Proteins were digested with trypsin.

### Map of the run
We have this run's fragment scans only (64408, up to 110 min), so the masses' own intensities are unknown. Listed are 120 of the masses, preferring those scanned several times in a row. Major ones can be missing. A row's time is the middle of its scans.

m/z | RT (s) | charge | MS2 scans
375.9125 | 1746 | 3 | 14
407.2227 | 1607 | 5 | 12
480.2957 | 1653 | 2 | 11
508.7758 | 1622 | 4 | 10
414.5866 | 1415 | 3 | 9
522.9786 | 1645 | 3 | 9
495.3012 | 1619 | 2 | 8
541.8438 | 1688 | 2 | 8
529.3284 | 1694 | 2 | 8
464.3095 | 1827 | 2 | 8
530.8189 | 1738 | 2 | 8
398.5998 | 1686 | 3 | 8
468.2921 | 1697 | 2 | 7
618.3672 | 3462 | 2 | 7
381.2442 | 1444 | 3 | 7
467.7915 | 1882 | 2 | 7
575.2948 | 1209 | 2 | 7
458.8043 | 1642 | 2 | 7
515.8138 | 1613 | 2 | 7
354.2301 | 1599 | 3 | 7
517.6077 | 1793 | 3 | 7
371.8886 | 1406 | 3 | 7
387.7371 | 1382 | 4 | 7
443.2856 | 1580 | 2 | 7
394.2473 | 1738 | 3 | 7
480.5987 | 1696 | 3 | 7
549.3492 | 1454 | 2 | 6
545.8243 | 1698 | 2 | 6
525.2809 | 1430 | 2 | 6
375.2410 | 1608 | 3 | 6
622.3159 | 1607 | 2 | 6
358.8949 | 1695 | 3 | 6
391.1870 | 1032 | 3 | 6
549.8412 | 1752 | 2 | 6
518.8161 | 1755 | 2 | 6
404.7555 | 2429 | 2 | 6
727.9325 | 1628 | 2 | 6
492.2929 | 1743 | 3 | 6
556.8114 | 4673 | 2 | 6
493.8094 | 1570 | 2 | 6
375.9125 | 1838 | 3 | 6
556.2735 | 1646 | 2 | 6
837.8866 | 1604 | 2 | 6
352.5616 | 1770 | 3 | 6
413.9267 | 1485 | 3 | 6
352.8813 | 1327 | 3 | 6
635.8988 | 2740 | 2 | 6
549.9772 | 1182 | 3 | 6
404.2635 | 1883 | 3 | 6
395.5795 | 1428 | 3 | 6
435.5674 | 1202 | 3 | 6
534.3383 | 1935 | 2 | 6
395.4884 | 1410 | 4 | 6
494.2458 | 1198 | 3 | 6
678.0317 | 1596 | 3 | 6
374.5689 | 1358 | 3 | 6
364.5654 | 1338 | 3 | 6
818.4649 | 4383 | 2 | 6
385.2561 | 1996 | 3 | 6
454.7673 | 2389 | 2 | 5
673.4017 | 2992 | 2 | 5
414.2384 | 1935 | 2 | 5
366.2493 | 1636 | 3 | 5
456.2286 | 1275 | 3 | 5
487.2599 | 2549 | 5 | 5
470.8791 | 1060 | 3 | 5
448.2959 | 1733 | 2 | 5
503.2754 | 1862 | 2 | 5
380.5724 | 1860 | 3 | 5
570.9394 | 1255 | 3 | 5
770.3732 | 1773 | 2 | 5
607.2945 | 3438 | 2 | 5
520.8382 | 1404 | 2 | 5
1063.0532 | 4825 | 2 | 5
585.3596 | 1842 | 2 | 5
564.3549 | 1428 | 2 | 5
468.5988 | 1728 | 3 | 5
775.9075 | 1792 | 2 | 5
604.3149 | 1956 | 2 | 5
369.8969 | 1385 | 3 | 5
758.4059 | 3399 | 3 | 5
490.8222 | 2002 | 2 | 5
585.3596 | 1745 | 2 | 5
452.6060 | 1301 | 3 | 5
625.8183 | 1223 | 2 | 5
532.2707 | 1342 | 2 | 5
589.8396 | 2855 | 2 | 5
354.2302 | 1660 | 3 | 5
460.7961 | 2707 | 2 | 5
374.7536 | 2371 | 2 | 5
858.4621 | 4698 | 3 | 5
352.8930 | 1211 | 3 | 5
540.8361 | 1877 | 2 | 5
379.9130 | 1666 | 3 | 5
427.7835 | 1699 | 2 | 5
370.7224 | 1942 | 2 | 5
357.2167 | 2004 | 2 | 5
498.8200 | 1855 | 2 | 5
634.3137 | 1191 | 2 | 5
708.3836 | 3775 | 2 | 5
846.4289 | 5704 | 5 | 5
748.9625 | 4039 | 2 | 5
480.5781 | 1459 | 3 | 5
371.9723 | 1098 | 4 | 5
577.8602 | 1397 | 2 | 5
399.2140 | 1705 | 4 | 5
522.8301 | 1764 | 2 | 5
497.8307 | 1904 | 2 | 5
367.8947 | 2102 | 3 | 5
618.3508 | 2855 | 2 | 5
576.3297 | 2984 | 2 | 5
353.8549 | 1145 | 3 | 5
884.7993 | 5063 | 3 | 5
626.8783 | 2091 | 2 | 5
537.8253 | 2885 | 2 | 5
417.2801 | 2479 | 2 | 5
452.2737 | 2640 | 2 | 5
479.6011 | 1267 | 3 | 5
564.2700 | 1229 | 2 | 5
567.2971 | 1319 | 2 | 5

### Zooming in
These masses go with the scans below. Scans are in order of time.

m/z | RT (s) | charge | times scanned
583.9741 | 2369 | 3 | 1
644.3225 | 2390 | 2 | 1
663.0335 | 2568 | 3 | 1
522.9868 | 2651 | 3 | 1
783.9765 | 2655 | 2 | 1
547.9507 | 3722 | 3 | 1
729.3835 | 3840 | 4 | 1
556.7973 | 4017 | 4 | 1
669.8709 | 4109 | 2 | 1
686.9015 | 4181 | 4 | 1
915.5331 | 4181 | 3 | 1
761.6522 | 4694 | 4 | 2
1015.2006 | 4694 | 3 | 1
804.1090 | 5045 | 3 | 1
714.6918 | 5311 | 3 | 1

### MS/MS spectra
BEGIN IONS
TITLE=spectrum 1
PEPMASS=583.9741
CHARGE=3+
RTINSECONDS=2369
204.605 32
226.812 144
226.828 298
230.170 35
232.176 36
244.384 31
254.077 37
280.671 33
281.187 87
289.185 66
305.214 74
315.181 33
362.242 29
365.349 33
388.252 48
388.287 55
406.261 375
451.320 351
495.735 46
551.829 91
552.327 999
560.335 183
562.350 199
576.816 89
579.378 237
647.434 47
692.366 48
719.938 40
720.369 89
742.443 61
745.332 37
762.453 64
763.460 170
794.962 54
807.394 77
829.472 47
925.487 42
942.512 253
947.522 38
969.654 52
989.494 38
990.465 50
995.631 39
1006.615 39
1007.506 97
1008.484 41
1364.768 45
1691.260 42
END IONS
Rank 1: [+304.2071]-TPGC[+57.0215]SNSYQK[+304.2071]
Match probability: 0.99
Assigned peaks:
| m/z | ion |
|---|---|
| 451.32 | y(1) |
| 579.38 | y(2) |
| 742.44 | y(3) |
| 829.47 | y(4) |
| 406.26 | b(1) |
| 560.34 | b(3) |
| 720.37 | b(4) |
| 807.39 | b(5) |
| 1008.48 | b(7) |
| 562.35 | y(2)-NH3 |
| 990.47 | b(7)-H2O |
| 305.21 | whole tag |

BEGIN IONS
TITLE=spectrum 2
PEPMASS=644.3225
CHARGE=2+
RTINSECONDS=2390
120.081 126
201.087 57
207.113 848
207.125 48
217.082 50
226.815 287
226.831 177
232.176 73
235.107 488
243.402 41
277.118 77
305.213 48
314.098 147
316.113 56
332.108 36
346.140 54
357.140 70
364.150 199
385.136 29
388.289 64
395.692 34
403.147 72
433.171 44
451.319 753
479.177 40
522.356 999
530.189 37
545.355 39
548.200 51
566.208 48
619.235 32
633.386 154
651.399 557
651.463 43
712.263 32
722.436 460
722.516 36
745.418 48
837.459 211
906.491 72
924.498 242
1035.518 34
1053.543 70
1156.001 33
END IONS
Rank 1: SFESDAEAK[+304.2071]
Match probability: 0.99
Assigned peaks:
| m/z | ion |
|---|---|
| 451.32 | y(1) |
| 522.36 | y(2) |
| 651.40 | y(3) |
| 722.44 | y(4) |
| 837.46 | y(5) |
| 924.50 | y(6) |
| 1053.54 | y(7) |
| 235.11 | b(2) |
| 364.15 | b(3) |
| 566.21 | b(5) |
| 633.39 | y(3)-H2O |
| 906.49 | y(6)-H2O |
| 1035.52 | y(7)-H2O |
| 346.14 | b(3)-H2O |
| 433.17 | b(4)-H2O |
| 548.20 | b(5)-H2O |
| 619.24 | b(6)-H2O |
| 207.11 | a(2) |
| 201.09 | int. AE |
| 217.08 | int. ES |
| 277.12 | int. FE |
| 314.10 | int. ESD-H2O |
| 316.11 | int. DAE |
| 332.11 | int. ESD |
| 403.15 | int. ESDA |
| 479.18 | int. FESD |
| 120.08 | immonium F |
| 305.21 | whole tag |

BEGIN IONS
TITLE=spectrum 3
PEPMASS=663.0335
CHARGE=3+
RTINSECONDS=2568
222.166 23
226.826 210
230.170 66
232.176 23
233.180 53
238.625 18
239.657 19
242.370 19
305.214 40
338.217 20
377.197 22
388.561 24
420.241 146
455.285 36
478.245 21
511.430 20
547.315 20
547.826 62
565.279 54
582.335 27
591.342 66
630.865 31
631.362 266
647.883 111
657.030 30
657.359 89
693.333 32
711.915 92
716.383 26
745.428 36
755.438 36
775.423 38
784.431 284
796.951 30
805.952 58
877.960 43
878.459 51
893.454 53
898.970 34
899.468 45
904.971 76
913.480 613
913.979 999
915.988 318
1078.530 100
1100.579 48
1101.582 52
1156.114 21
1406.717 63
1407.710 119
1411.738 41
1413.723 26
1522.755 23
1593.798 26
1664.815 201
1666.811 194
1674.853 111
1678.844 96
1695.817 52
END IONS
Rank 1: [+304.2071]-DGK[+304.2071]GQSLQSTMAR
Match probability: 0.99
Assigned peaks:
| m/z | ion |
|---|---|
| 377.20 | y(3) |
| 478.25 | y(4) |
| 565.28 | y(5) |
| 693.33 | y(6) |
| 893.45 | y(8) |
| 1078.53 | y(10) |
| 784.43 | y(12)++ |
| 420.24 | b(1) |
| 455.29 | b(3)++ |
| 547.83 | b(5)++ |
| 591.34 | b(6)++ |
| 647.88 | b(7)++ |
| 711.92 | b(8)++ |
| 805.95 | b(10)++ |
| 775.42 | y(12)-H2O++ |
| 582.34 | b(6)-H2O++ |
| 796.95 | b(10)-H2O++ |
| 657.03 | precursor-H2O+++ |
| 657.36 | precursor-NH3+++ |
| 305.21 | whole tag |

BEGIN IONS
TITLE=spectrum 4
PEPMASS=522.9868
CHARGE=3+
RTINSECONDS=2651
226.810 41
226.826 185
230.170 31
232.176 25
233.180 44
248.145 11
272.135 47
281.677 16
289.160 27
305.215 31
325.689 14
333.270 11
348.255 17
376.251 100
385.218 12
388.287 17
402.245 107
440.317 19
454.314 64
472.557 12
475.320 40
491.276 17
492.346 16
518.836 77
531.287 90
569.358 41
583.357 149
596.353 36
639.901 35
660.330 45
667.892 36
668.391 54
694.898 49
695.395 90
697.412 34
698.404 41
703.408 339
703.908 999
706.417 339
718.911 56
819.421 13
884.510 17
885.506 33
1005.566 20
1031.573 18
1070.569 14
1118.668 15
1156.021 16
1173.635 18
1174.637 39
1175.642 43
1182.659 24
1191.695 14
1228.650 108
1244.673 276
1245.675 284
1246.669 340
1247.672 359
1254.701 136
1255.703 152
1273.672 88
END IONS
Rank 1: [+304.2071]-AVK[+304.2071]EELNR
Match probability: 0.99
Assigned peaks:
| m/z | ion |
|---|---|
| 289.16 | y(2) |
| 402.25 | y(3) |
| 531.29 | y(4) |
| 660.33 | y(5) |
| 1191.70 | y(7) |
| 596.35 | y(7)++ |
| 376.25 | b(1) |
| 475.32 | b(2) |
| 454.31 | b(3)++ |
| 518.84 | b(4)++ |
| 583.36 | b(5)++ |
| 639.90 | b(6)++ |
| 272.14 | y(2)-NH3 |
| 385.22 | y(3)-NH3 |
| 348.26 | a(1) |
| 305.22 | whole tag |

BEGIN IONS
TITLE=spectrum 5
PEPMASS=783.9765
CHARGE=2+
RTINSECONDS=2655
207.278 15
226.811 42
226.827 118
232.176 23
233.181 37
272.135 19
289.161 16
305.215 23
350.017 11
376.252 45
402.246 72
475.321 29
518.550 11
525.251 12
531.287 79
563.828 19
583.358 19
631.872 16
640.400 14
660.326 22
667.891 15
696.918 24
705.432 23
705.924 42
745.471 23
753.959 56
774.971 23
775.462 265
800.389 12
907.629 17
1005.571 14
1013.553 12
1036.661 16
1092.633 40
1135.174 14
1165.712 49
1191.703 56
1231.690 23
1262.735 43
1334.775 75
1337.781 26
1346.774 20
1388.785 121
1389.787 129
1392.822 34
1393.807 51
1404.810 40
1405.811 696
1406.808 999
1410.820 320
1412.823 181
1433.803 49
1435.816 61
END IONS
The same neutral mass as scan 4, in a different charge state and at about the same time. Shared peaks include that scan's b(1), b(2), b(5)++, y(2), y(3), y(4), y(5) and y(7).
Rank 1: [+304.2071]-AVK[+304.2071]EELNR
Match probability: 0.99
Assigned peaks:
| m/z | ion |
|---|---|
| 289.16 | y(2) |
| 402.25 | y(3) |
| 531.29 | y(4) |
| 660.33 | y(5) |
| 1092.63 | y(6) |
| 1191.70 | y(7) |
| 376.25 | b(1) |
| 475.32 | b(2) |
| 907.63 | b(3) |
| 1036.66 | b(4) |
| 1165.71 | b(5) |
| 583.36 | b(5)++ |
| 1392.82 | b(7) |
| 696.92 | b(7)++ |
| 272.14 | y(2)-NH3 |
| 774.97 | precursor-H2O++ |
| 775.46 | precursor-NH3++ |
| 305.22 | whole tag |

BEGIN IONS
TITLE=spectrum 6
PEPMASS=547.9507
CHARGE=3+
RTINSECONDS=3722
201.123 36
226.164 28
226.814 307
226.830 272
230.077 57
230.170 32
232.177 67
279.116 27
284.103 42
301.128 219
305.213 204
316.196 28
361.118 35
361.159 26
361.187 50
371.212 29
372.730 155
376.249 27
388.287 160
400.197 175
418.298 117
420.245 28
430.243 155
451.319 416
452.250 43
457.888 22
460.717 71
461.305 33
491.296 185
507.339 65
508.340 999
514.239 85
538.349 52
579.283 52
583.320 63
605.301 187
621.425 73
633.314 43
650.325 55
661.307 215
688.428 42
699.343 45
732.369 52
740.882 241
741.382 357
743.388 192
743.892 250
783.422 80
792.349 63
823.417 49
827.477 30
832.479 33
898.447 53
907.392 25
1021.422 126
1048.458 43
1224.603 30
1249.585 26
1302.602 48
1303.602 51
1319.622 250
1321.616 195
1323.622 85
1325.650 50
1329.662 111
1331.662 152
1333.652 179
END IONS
Rank 1: YHVNFMGGDLGK[+304.2071]
Match probability: 0.99
Assigned peaks:
| m/z | ion |
|---|---|
| 451.32 | y(1) |
| 226.16 | y(1)++ |
| 508.34 | y(2) |
| 621.43 | y(3) |
| 301.13 | b(2) |
| 400.20 | b(3) |
| 514.24 | b(4) |
| 661.31 | b(5) |
| 792.35 | b(6) |
| 1021.42 | b(9) |
| 832.48 | y(6)-H2O |
| 633.31 | a(5) |
| 230.08 | int. GGD |
| 361.12 | int. MGGD |
| 361.19 | int. VNF |
| 305.21 | whole tag |

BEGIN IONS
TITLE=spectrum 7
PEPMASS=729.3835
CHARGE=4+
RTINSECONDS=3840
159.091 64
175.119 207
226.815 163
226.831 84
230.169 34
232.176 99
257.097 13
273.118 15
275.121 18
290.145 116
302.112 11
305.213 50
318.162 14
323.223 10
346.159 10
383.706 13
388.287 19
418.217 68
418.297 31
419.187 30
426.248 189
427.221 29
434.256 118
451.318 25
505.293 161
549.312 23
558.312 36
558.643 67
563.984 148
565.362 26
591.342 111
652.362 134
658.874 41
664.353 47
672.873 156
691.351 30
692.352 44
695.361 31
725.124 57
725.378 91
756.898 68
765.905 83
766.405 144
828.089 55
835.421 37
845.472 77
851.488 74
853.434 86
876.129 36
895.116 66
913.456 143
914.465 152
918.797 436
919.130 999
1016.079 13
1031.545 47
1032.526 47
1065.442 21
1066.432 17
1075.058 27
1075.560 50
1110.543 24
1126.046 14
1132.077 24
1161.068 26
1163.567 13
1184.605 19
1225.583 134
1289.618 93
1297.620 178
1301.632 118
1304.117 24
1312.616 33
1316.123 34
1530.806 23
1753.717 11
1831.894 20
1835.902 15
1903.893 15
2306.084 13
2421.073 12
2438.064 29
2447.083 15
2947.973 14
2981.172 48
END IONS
Rank 1: [+304.2071]-EAFNSAWDQYK[+304.2071]DK[+304.2071]EDR
Match probability: 0.99
Assigned peaks:
| m/z | ion |
|---|---|
| 175.12 | y(1) |
| 290.15 | y(2) |
| 419.19 | y(3) |
| 851.49 | y(4) |
| 426.25 | y(4)++ |
| 845.47 | y(8)++ |
| 563.98 | y(8)+++ |
| 664.35 | y(10)+++ |
| 1031.55 | y(11)++ |
| 1075.06 | y(12)++ |
| 1132.08 | y(13)++ |
| 434.26 | b(1) |
| 505.29 | b(2) |
| 652.36 | b(3) |
| 766.41 | b(4) |
| 853.43 | b(5) |
| 1110.54 | b(7) |
| 1225.58 | b(8) |
| 1032.53 | b(12)++ |
| 273.12 | y(2)-NH3 |
| 835.42 | b(5)-H2O |
| 725.12 | precursor-NH3++++ |
| 159.09 | immonium W |
| 305.21 | whole tag |
| 725.38 | precursor-NH3++++ isotope |
| 1075.56 | y(12)++ isotope |

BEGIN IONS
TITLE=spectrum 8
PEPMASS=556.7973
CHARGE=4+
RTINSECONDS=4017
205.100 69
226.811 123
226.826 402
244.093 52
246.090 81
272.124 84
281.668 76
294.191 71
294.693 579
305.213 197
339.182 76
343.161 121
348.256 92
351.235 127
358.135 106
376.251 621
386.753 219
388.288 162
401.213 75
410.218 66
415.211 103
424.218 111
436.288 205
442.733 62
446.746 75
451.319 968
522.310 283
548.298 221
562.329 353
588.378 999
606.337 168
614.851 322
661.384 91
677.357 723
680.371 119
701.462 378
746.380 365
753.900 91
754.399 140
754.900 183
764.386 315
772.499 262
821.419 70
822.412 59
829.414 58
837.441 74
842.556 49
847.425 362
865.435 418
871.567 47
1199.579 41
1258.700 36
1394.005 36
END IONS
Rank 1: [+304.2071]-AWDSTMNAGDVALHK[+304.2071]
Match probability: 0.99
Assigned peaks:
| m/z | ion |
|---|---|
| 451.32 | y(1) |
| 588.38 | y(2) |
| 294.69 | y(2)++ |
| 701.46 | y(3) |
| 351.24 | y(3)++ |
| 772.50 | y(4) |
| 386.75 | y(4)++ |
| 871.57 | y(5) |
| 436.29 | y(5)++ |
| 522.31 | y(7)++ |
| 614.85 | y(9)++ |
| 680.37 | y(10)++ |
| 376.25 | b(1) |
| 562.33 | b(2) |
| 677.36 | b(3) |
| 764.39 | b(4) |
| 865.44 | b(5) |
| 606.34 | y(9)-NH3++ |
| 746.38 | b(4)-H2O |
| 847.43 | b(5)-H2O |
| 348.26 | a(1) |
| 837.44 | a(5) |
| 244.09 | int. AGD |
| 246.09 | int. MN |
| 272.12 | int. GDV |
| 343.16 | int. AGDV |
| 358.14 | int. NAGD |
| 305.21 | whole tag |

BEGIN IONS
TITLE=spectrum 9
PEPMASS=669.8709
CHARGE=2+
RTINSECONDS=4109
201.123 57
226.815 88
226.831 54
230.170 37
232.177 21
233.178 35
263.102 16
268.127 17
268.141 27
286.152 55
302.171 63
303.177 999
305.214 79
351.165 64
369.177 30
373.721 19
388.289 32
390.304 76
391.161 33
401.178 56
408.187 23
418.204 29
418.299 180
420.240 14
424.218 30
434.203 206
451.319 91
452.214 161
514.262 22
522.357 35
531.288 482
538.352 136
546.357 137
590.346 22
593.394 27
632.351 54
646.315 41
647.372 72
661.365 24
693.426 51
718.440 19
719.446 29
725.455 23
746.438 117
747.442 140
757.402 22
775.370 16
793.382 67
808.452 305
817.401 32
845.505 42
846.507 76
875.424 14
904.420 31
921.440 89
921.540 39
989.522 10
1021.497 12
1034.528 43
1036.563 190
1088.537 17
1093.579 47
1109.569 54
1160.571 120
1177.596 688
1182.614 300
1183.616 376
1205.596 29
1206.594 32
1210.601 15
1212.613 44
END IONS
Rank 1: [+304.2071]-LQFDIDGAR
Match probability: 0.99
Assigned peaks:
| m/z | ion |
|---|---|
| 303.18 | y(3) |
| 418.20 | y(4) |
| 531.29 | y(5) |
| 646.32 | y(6) |
| 793.38 | y(7) |
| 921.44 | y(8) |
| 418.30 | b(1) |
| 546.36 | b(2) |
| 693.43 | b(3) |
| 808.45 | b(4) |
| 921.54 | b(5) |
| 1036.56 | b(6) |
| 1093.58 | b(7) |
| 286.15 | y(3)-NH3 |
| 401.18 | y(4)-NH3 |
| 514.26 | y(5)-NH3 |
| 775.37 | y(7)-H2O |
| 904.42 | y(8)-NH3 |
| 390.30 | a(1) |
| 263.10 | int. FD |
| 391.16 | int. QFD |
| 305.21 | whole tag |
Further peaks fit a co-eluting peptide: [+304.2071]-GLDGVVMDTSSVSK[+304.2071], charge 3, m/z 668.37; its peaks: y(1) 451.32, y(2) 538.35, b(3) 590.35, b(4) 647.37, b(5) 746.44, b(6) 845.51

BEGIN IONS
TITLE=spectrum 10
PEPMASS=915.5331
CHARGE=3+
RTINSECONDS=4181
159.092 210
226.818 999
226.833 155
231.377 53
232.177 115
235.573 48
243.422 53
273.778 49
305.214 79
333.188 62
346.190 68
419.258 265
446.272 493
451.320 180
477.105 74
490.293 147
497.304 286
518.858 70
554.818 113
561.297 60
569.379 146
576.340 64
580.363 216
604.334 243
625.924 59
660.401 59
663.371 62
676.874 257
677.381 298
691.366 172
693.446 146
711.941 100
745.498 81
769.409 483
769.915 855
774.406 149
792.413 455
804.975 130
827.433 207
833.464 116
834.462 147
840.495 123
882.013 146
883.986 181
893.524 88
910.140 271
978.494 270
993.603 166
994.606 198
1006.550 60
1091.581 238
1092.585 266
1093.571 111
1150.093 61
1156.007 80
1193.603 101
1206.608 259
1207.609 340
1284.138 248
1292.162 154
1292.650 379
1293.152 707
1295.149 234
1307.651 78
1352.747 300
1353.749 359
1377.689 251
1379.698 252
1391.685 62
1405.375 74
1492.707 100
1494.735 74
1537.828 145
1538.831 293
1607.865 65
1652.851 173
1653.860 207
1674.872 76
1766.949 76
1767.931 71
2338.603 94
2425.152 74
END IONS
Rank 1: [+304.2071]-K[+304.2071]VTVTIGDDAATAAEIEK[+304.2071]
Match probability: 0.90
Assigned peaks:
| m/z | ion |
|---|---|
| 451.32 | y(1) |
| 580.36 | y(2) |
| 693.45 | y(3) |
| 893.52 | y(5) |
| 604.33 | y(9)++ |
| 1494.74 | y(12) |
| 1607.87 | y(13) |
| 518.86 | b(4)++ |
| 569.38 | b(5)++ |
| 625.92 | b(6)++ |
| 711.94 | b(8)++ |
| 804.98 | b(10)++ |
| 840.50 | b(11)++ |
| 882.01 | b(12)-H2O++ |
| 305.21 | whole tag |

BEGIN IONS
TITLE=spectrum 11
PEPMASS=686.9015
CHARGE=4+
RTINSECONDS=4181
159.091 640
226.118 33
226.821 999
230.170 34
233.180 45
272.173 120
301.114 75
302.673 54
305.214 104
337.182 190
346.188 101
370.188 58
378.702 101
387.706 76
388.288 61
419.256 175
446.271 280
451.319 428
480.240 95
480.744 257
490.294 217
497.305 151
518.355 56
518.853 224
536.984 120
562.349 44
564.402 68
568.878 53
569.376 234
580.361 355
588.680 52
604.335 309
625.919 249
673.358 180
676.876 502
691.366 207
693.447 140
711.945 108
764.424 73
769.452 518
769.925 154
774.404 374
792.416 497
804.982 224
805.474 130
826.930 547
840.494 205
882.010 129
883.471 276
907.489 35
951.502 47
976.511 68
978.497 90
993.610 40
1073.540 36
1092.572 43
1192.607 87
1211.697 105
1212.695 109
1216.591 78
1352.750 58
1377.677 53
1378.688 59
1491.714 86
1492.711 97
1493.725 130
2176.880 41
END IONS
Same neutral mass as scan 10, at another charge and at about the same time. Shared peaks include that scan's b(5)++, b(6)++, b(8)++, b(10)++, b(11)++, y(1), y(2) and y(3).
Rank 1: [+304.2071]-K[+304.2071]VTVTIGDDAATAAEIEK[+304.2071]
Match probability: 0.99
Assigned peaks:
| m/z | ion |
|---|---|
| 451.32 | y(1) |
| 580.36 | y(2) |
| 693.45 | y(3) |
| 518.85 | b(4)++ |
| 569.38 | b(5)++ |
| 625.92 | b(6)++ |
| 711.95 | b(8)++ |
| 769.45 | b(9)++ |
| 804.98 | b(10)++ |
| 840.49 | b(11)++ |
| 562.35 | y(2)-H2O |
| 882.01 | b(12)-H2O++ |
| 305.21 | whole tag |

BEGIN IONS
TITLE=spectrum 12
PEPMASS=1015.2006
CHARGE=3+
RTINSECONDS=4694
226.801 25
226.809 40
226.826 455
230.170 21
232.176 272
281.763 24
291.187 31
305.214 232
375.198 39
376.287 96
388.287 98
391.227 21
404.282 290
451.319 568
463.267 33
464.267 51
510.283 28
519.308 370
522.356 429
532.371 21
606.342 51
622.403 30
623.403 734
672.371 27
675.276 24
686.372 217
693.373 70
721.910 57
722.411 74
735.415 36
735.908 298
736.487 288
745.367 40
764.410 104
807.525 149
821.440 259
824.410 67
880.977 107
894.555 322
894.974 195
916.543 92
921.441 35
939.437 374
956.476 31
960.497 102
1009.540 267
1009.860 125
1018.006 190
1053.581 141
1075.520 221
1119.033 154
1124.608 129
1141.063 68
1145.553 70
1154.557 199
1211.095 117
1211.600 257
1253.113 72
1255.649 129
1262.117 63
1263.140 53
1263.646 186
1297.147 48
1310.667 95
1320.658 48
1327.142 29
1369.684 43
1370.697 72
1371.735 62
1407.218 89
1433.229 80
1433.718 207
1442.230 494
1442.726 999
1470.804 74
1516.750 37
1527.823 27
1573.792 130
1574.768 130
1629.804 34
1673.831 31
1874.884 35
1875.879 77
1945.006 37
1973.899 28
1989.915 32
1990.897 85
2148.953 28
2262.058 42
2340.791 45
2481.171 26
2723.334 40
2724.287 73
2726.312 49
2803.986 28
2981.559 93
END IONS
Rank 1: [+304.2071]-VDSSMN[+0.9840]K[+304.2071]VGNFMDDSAITAK[+304.2071]
Match probability: 0.99
Assigned peaks:
| m/z | ion |
|---|---|
| 451.32 | y(1) |
| 522.36 | y(2) |
| 623.40 | y(3) |
| 736.49 | y(4) |
| 807.53 | y(5) |
| 894.56 | y(6) |
| 1124.61 | y(8) |
| 1255.65 | y(9) |
| 1516.75 | y(11) |
| 1573.79 | y(12) |
| 1263.14 | y(18)++ |
| 1320.66 | y(19)++ |
| 404.28 | b(1) |
| 519.31 | b(2) |
| 606.34 | b(3) |
| 693.37 | b(4) |
| 824.41 | b(5) |
| 939.44 | b(6) |
| 1371.74 | b(7) |
| 686.37 | b(7)++ |
| 1470.80 | b(8) |
| 735.91 | b(8)++ |
| 1527.82 | b(9) |
| 821.44 | b(10)++ |
| 894.97 | b(11)++ |
| 960.50 | b(12)++ |
| 1018.01 | b(13)++ |
| 1075.52 | b(14)++ |
| 1119.03 | b(15)++ |
| 1154.56 | b(16)++ |
| 1211.10 | b(17)++ |
| 1297.15 | b(19)++ |
| 1145.55 | b(16)-H2O++ |
| 1253.11 | b(18)-NH3++ |
| 376.29 | a(1) |
| 305.21 | whole tag |
| 1211.60 | b(17)++ isotope |

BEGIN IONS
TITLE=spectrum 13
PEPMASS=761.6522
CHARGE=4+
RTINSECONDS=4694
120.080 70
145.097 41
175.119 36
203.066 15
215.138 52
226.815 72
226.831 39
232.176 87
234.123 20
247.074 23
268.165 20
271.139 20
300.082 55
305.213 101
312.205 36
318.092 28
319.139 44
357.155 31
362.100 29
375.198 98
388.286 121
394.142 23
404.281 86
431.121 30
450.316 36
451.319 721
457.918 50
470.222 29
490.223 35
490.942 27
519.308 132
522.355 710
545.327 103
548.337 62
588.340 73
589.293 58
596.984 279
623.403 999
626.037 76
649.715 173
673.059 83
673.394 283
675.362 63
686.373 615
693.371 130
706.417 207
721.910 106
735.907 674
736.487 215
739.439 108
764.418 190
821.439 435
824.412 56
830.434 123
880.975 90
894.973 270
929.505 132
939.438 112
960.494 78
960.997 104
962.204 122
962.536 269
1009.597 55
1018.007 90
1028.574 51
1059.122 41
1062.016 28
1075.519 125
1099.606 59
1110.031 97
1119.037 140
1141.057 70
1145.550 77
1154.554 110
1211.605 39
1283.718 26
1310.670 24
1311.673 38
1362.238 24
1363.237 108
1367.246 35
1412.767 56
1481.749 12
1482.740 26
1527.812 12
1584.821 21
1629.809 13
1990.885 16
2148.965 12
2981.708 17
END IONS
Same neutral mass as scan 12, in a different charge state and at about the same time. The peaks in common include that scan's b(13)++, b(14)++, b(15)++, b(16)++, y(1), y(2), y(3) and y(4).
Rank 1: [+304.2071]-VDSSMN[+0.9840]K[+304.2071]VGNFMDDSAITAK[+304.2071]
Match probability: 0.99
Assigned peaks:
| m/z | ion |
|---|---|
| 451.32 | y(1) |
| 522.36 | y(2) |
| 623.40 | y(3) |
| 312.21 | y(3)++ |
| 736.49 | y(4) |
| 404.28 | b(1) |
| 519.31 | b(2) |
| 693.37 | b(4) |
| 824.41 | b(5) |
| 939.44 | b(6) |
| 686.37 | b(7)++ |
| 735.91 | b(8)++ |
| 764.42 | b(9)++ |
| 821.44 | b(10)++ |
| 894.97 | b(11)++ |
| 960.49 | b(12)++ |
| 1018.01 | b(13)++ |
| 1075.52 | b(14)++ |
| 1119.04 | b(15)++ |
| 1154.55 | b(16)++ |
| 675.36 | b(4)-H2O |
| 1110.03 | b(15)-H2O++ |
| 1145.55 | b(16)-H2O++ |
| 203.07 | int. DS |
| 215.14 | int. IT |
| 247.07 | int. MN[+0.9840] |
| 271.14 | int. VGN |
| 300.08 | int. DDS-H2O |
| 318.09 | int. DDS |
| 319.14 | int. GNF |
| 362.10 | int. MDD |
| 394.14 | int. FMD |
| 548.34 | int. N[+0.9840]K[+304.2071] |
| 120.08 | immonium F |
| 305.21 | whole tag |
| 961.00 | b(12)++ isotope |

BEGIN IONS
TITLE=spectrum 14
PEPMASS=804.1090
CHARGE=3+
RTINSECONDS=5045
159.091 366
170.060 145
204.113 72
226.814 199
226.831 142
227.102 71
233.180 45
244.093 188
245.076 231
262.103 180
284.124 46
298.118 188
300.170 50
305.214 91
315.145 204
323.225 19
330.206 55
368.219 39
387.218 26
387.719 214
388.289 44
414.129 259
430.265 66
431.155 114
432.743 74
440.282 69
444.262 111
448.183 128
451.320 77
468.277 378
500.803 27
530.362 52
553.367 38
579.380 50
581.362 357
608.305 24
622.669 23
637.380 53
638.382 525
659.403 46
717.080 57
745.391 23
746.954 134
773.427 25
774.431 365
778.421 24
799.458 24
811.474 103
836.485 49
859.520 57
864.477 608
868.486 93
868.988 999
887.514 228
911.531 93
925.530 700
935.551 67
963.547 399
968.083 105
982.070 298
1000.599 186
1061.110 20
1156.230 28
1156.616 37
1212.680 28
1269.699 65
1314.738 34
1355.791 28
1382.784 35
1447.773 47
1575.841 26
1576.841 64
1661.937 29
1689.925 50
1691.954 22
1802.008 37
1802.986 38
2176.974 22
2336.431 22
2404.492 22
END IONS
Rank 1: [+304.2071]-YIGPEVPK[+304.2071]EDLIWQD
Match probability: 0.98
Assigned peaks:
| m/z | ion |
|---|---|
| 262.10 | y(2) |
| 448.18 | y(3) |
| 1447.77 | y(9) |
| 468.28 | b(1) |
| 581.36 | b(2) |
| 638.38 | b(3) |
| 864.48 | b(5) |
| 963.55 | b(6) |
| 746.95 | b(8)++ |
| 811.47 | b(9)++ |
| 868.99 | b(10)++ |
| 925.53 | b(11)++ |
| 982.07 | b(12)++ |
| 244.09 | y(2)-H2O |
| 245.08 | y(2)-NH3 |
| 431.16 | y(3)-NH3 |
| 440.28 | a(1) |
| 553.37 | a(2) |
| 836.49 | a(5) |
| 935.55 | a(6) |
| 227.10 | int. PE |
| 284.12 | int. GPE |
| 300.17 | int. IW |
| 315.15 | int. WQ |
| 530.36 | int. PK[+304.2071] |
| 659.40 | int. PK[+304.2071]E |
| 774.43 | int. PK[+304.2071]ED |
| 887.51 | int. PK[+304.2071]EDL |
| 1000.60 | int. PK[+304.2071]EDLI |
| 159.09 | immonium W |
| 305.21 | whole tag |

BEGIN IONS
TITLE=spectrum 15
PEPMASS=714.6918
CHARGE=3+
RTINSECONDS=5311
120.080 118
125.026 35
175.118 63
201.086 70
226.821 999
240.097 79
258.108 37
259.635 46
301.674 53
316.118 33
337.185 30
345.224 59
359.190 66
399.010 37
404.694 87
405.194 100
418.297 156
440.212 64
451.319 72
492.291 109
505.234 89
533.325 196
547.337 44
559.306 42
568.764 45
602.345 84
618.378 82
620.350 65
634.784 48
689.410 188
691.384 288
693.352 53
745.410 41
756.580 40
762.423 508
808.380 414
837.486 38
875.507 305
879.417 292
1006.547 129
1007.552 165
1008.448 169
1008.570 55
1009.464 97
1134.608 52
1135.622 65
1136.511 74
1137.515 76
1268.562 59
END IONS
Rank 1: [+304.2071]-LDC[+57.0215]DAEQMIAAQFGLR
Match probability: 0.99
Assigned peaks:
| m/z | ion |
|---|---|
| 175.12 | y(1) |
| 345.22 | y(3) |
| 492.29 | y(4) |
| 620.35 | y(5) |
| 691.38 | y(6) |
| 762.42 | y(7) |
| 875.51 | y(8) |
| 1006.55 | y(9) |
| 1134.61 | y(10) |
| 418.30 | b(1) |
| 533.33 | b(2) |
| 693.35 | b(3) |
| 808.38 | b(4) |
| 879.42 | b(5) |
| 1136.51 | b(7) |
| 201.09 | int. AE |
| 240.10 | int. EQ-H2O |
| 258.11 | int. EQ |
| 120.08 | immonium F |
| 1135.62 | y(10) isotope |
| 1137.52 | b(7) isotope |

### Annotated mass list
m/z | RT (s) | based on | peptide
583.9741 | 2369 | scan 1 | [+304.2071]-TPGC[+57.0215]SNSYQK[+304.2071]
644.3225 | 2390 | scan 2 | SFESDAEAK[+304.2071]
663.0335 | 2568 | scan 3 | [+304.2071]-DGK[+304.2071]GQSLQSTMAR
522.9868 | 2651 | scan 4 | [+304.2071]-AVK[+304.2071]EELNR
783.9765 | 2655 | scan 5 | [+304.2071]-AVK[+304.2071]EELNR
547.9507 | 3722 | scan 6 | YHVNFMGGDLGK[+304.2071]
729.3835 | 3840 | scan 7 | [+304.2071]-EAFNSAWDQYK[+304.2071]DK[+304.2071]EDR
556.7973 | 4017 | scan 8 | [+304.2071]-AWDSTMNAGDVALHK[+304.2071]
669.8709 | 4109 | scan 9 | [+304.2071]-LQFDIDGAR
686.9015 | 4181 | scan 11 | [+304.2071]-K[+304.2071]VTVTIGDDAATAAEIEK[+304.2071]
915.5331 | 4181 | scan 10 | [+304.2071]-K[+304.2071]VTVTIGDDAATAAEIEK[+304.2071]
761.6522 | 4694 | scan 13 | [+304.2071]-VDSSMN[+0.9840]K[+304.2071]VGNFMDDSAITAK[+304.2071]
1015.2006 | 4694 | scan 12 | [+304.2071]-VDSSMN[+0.9840]K[+304.2071]VGNFMDDSAITAK[+304.2071]
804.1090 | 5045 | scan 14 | [+304.2071]-YIGPEVPK[+304.2071]EDLIWQD
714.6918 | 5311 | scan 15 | [+304.2071]-LDC[+57.0215]DAEQMIAAQFGLR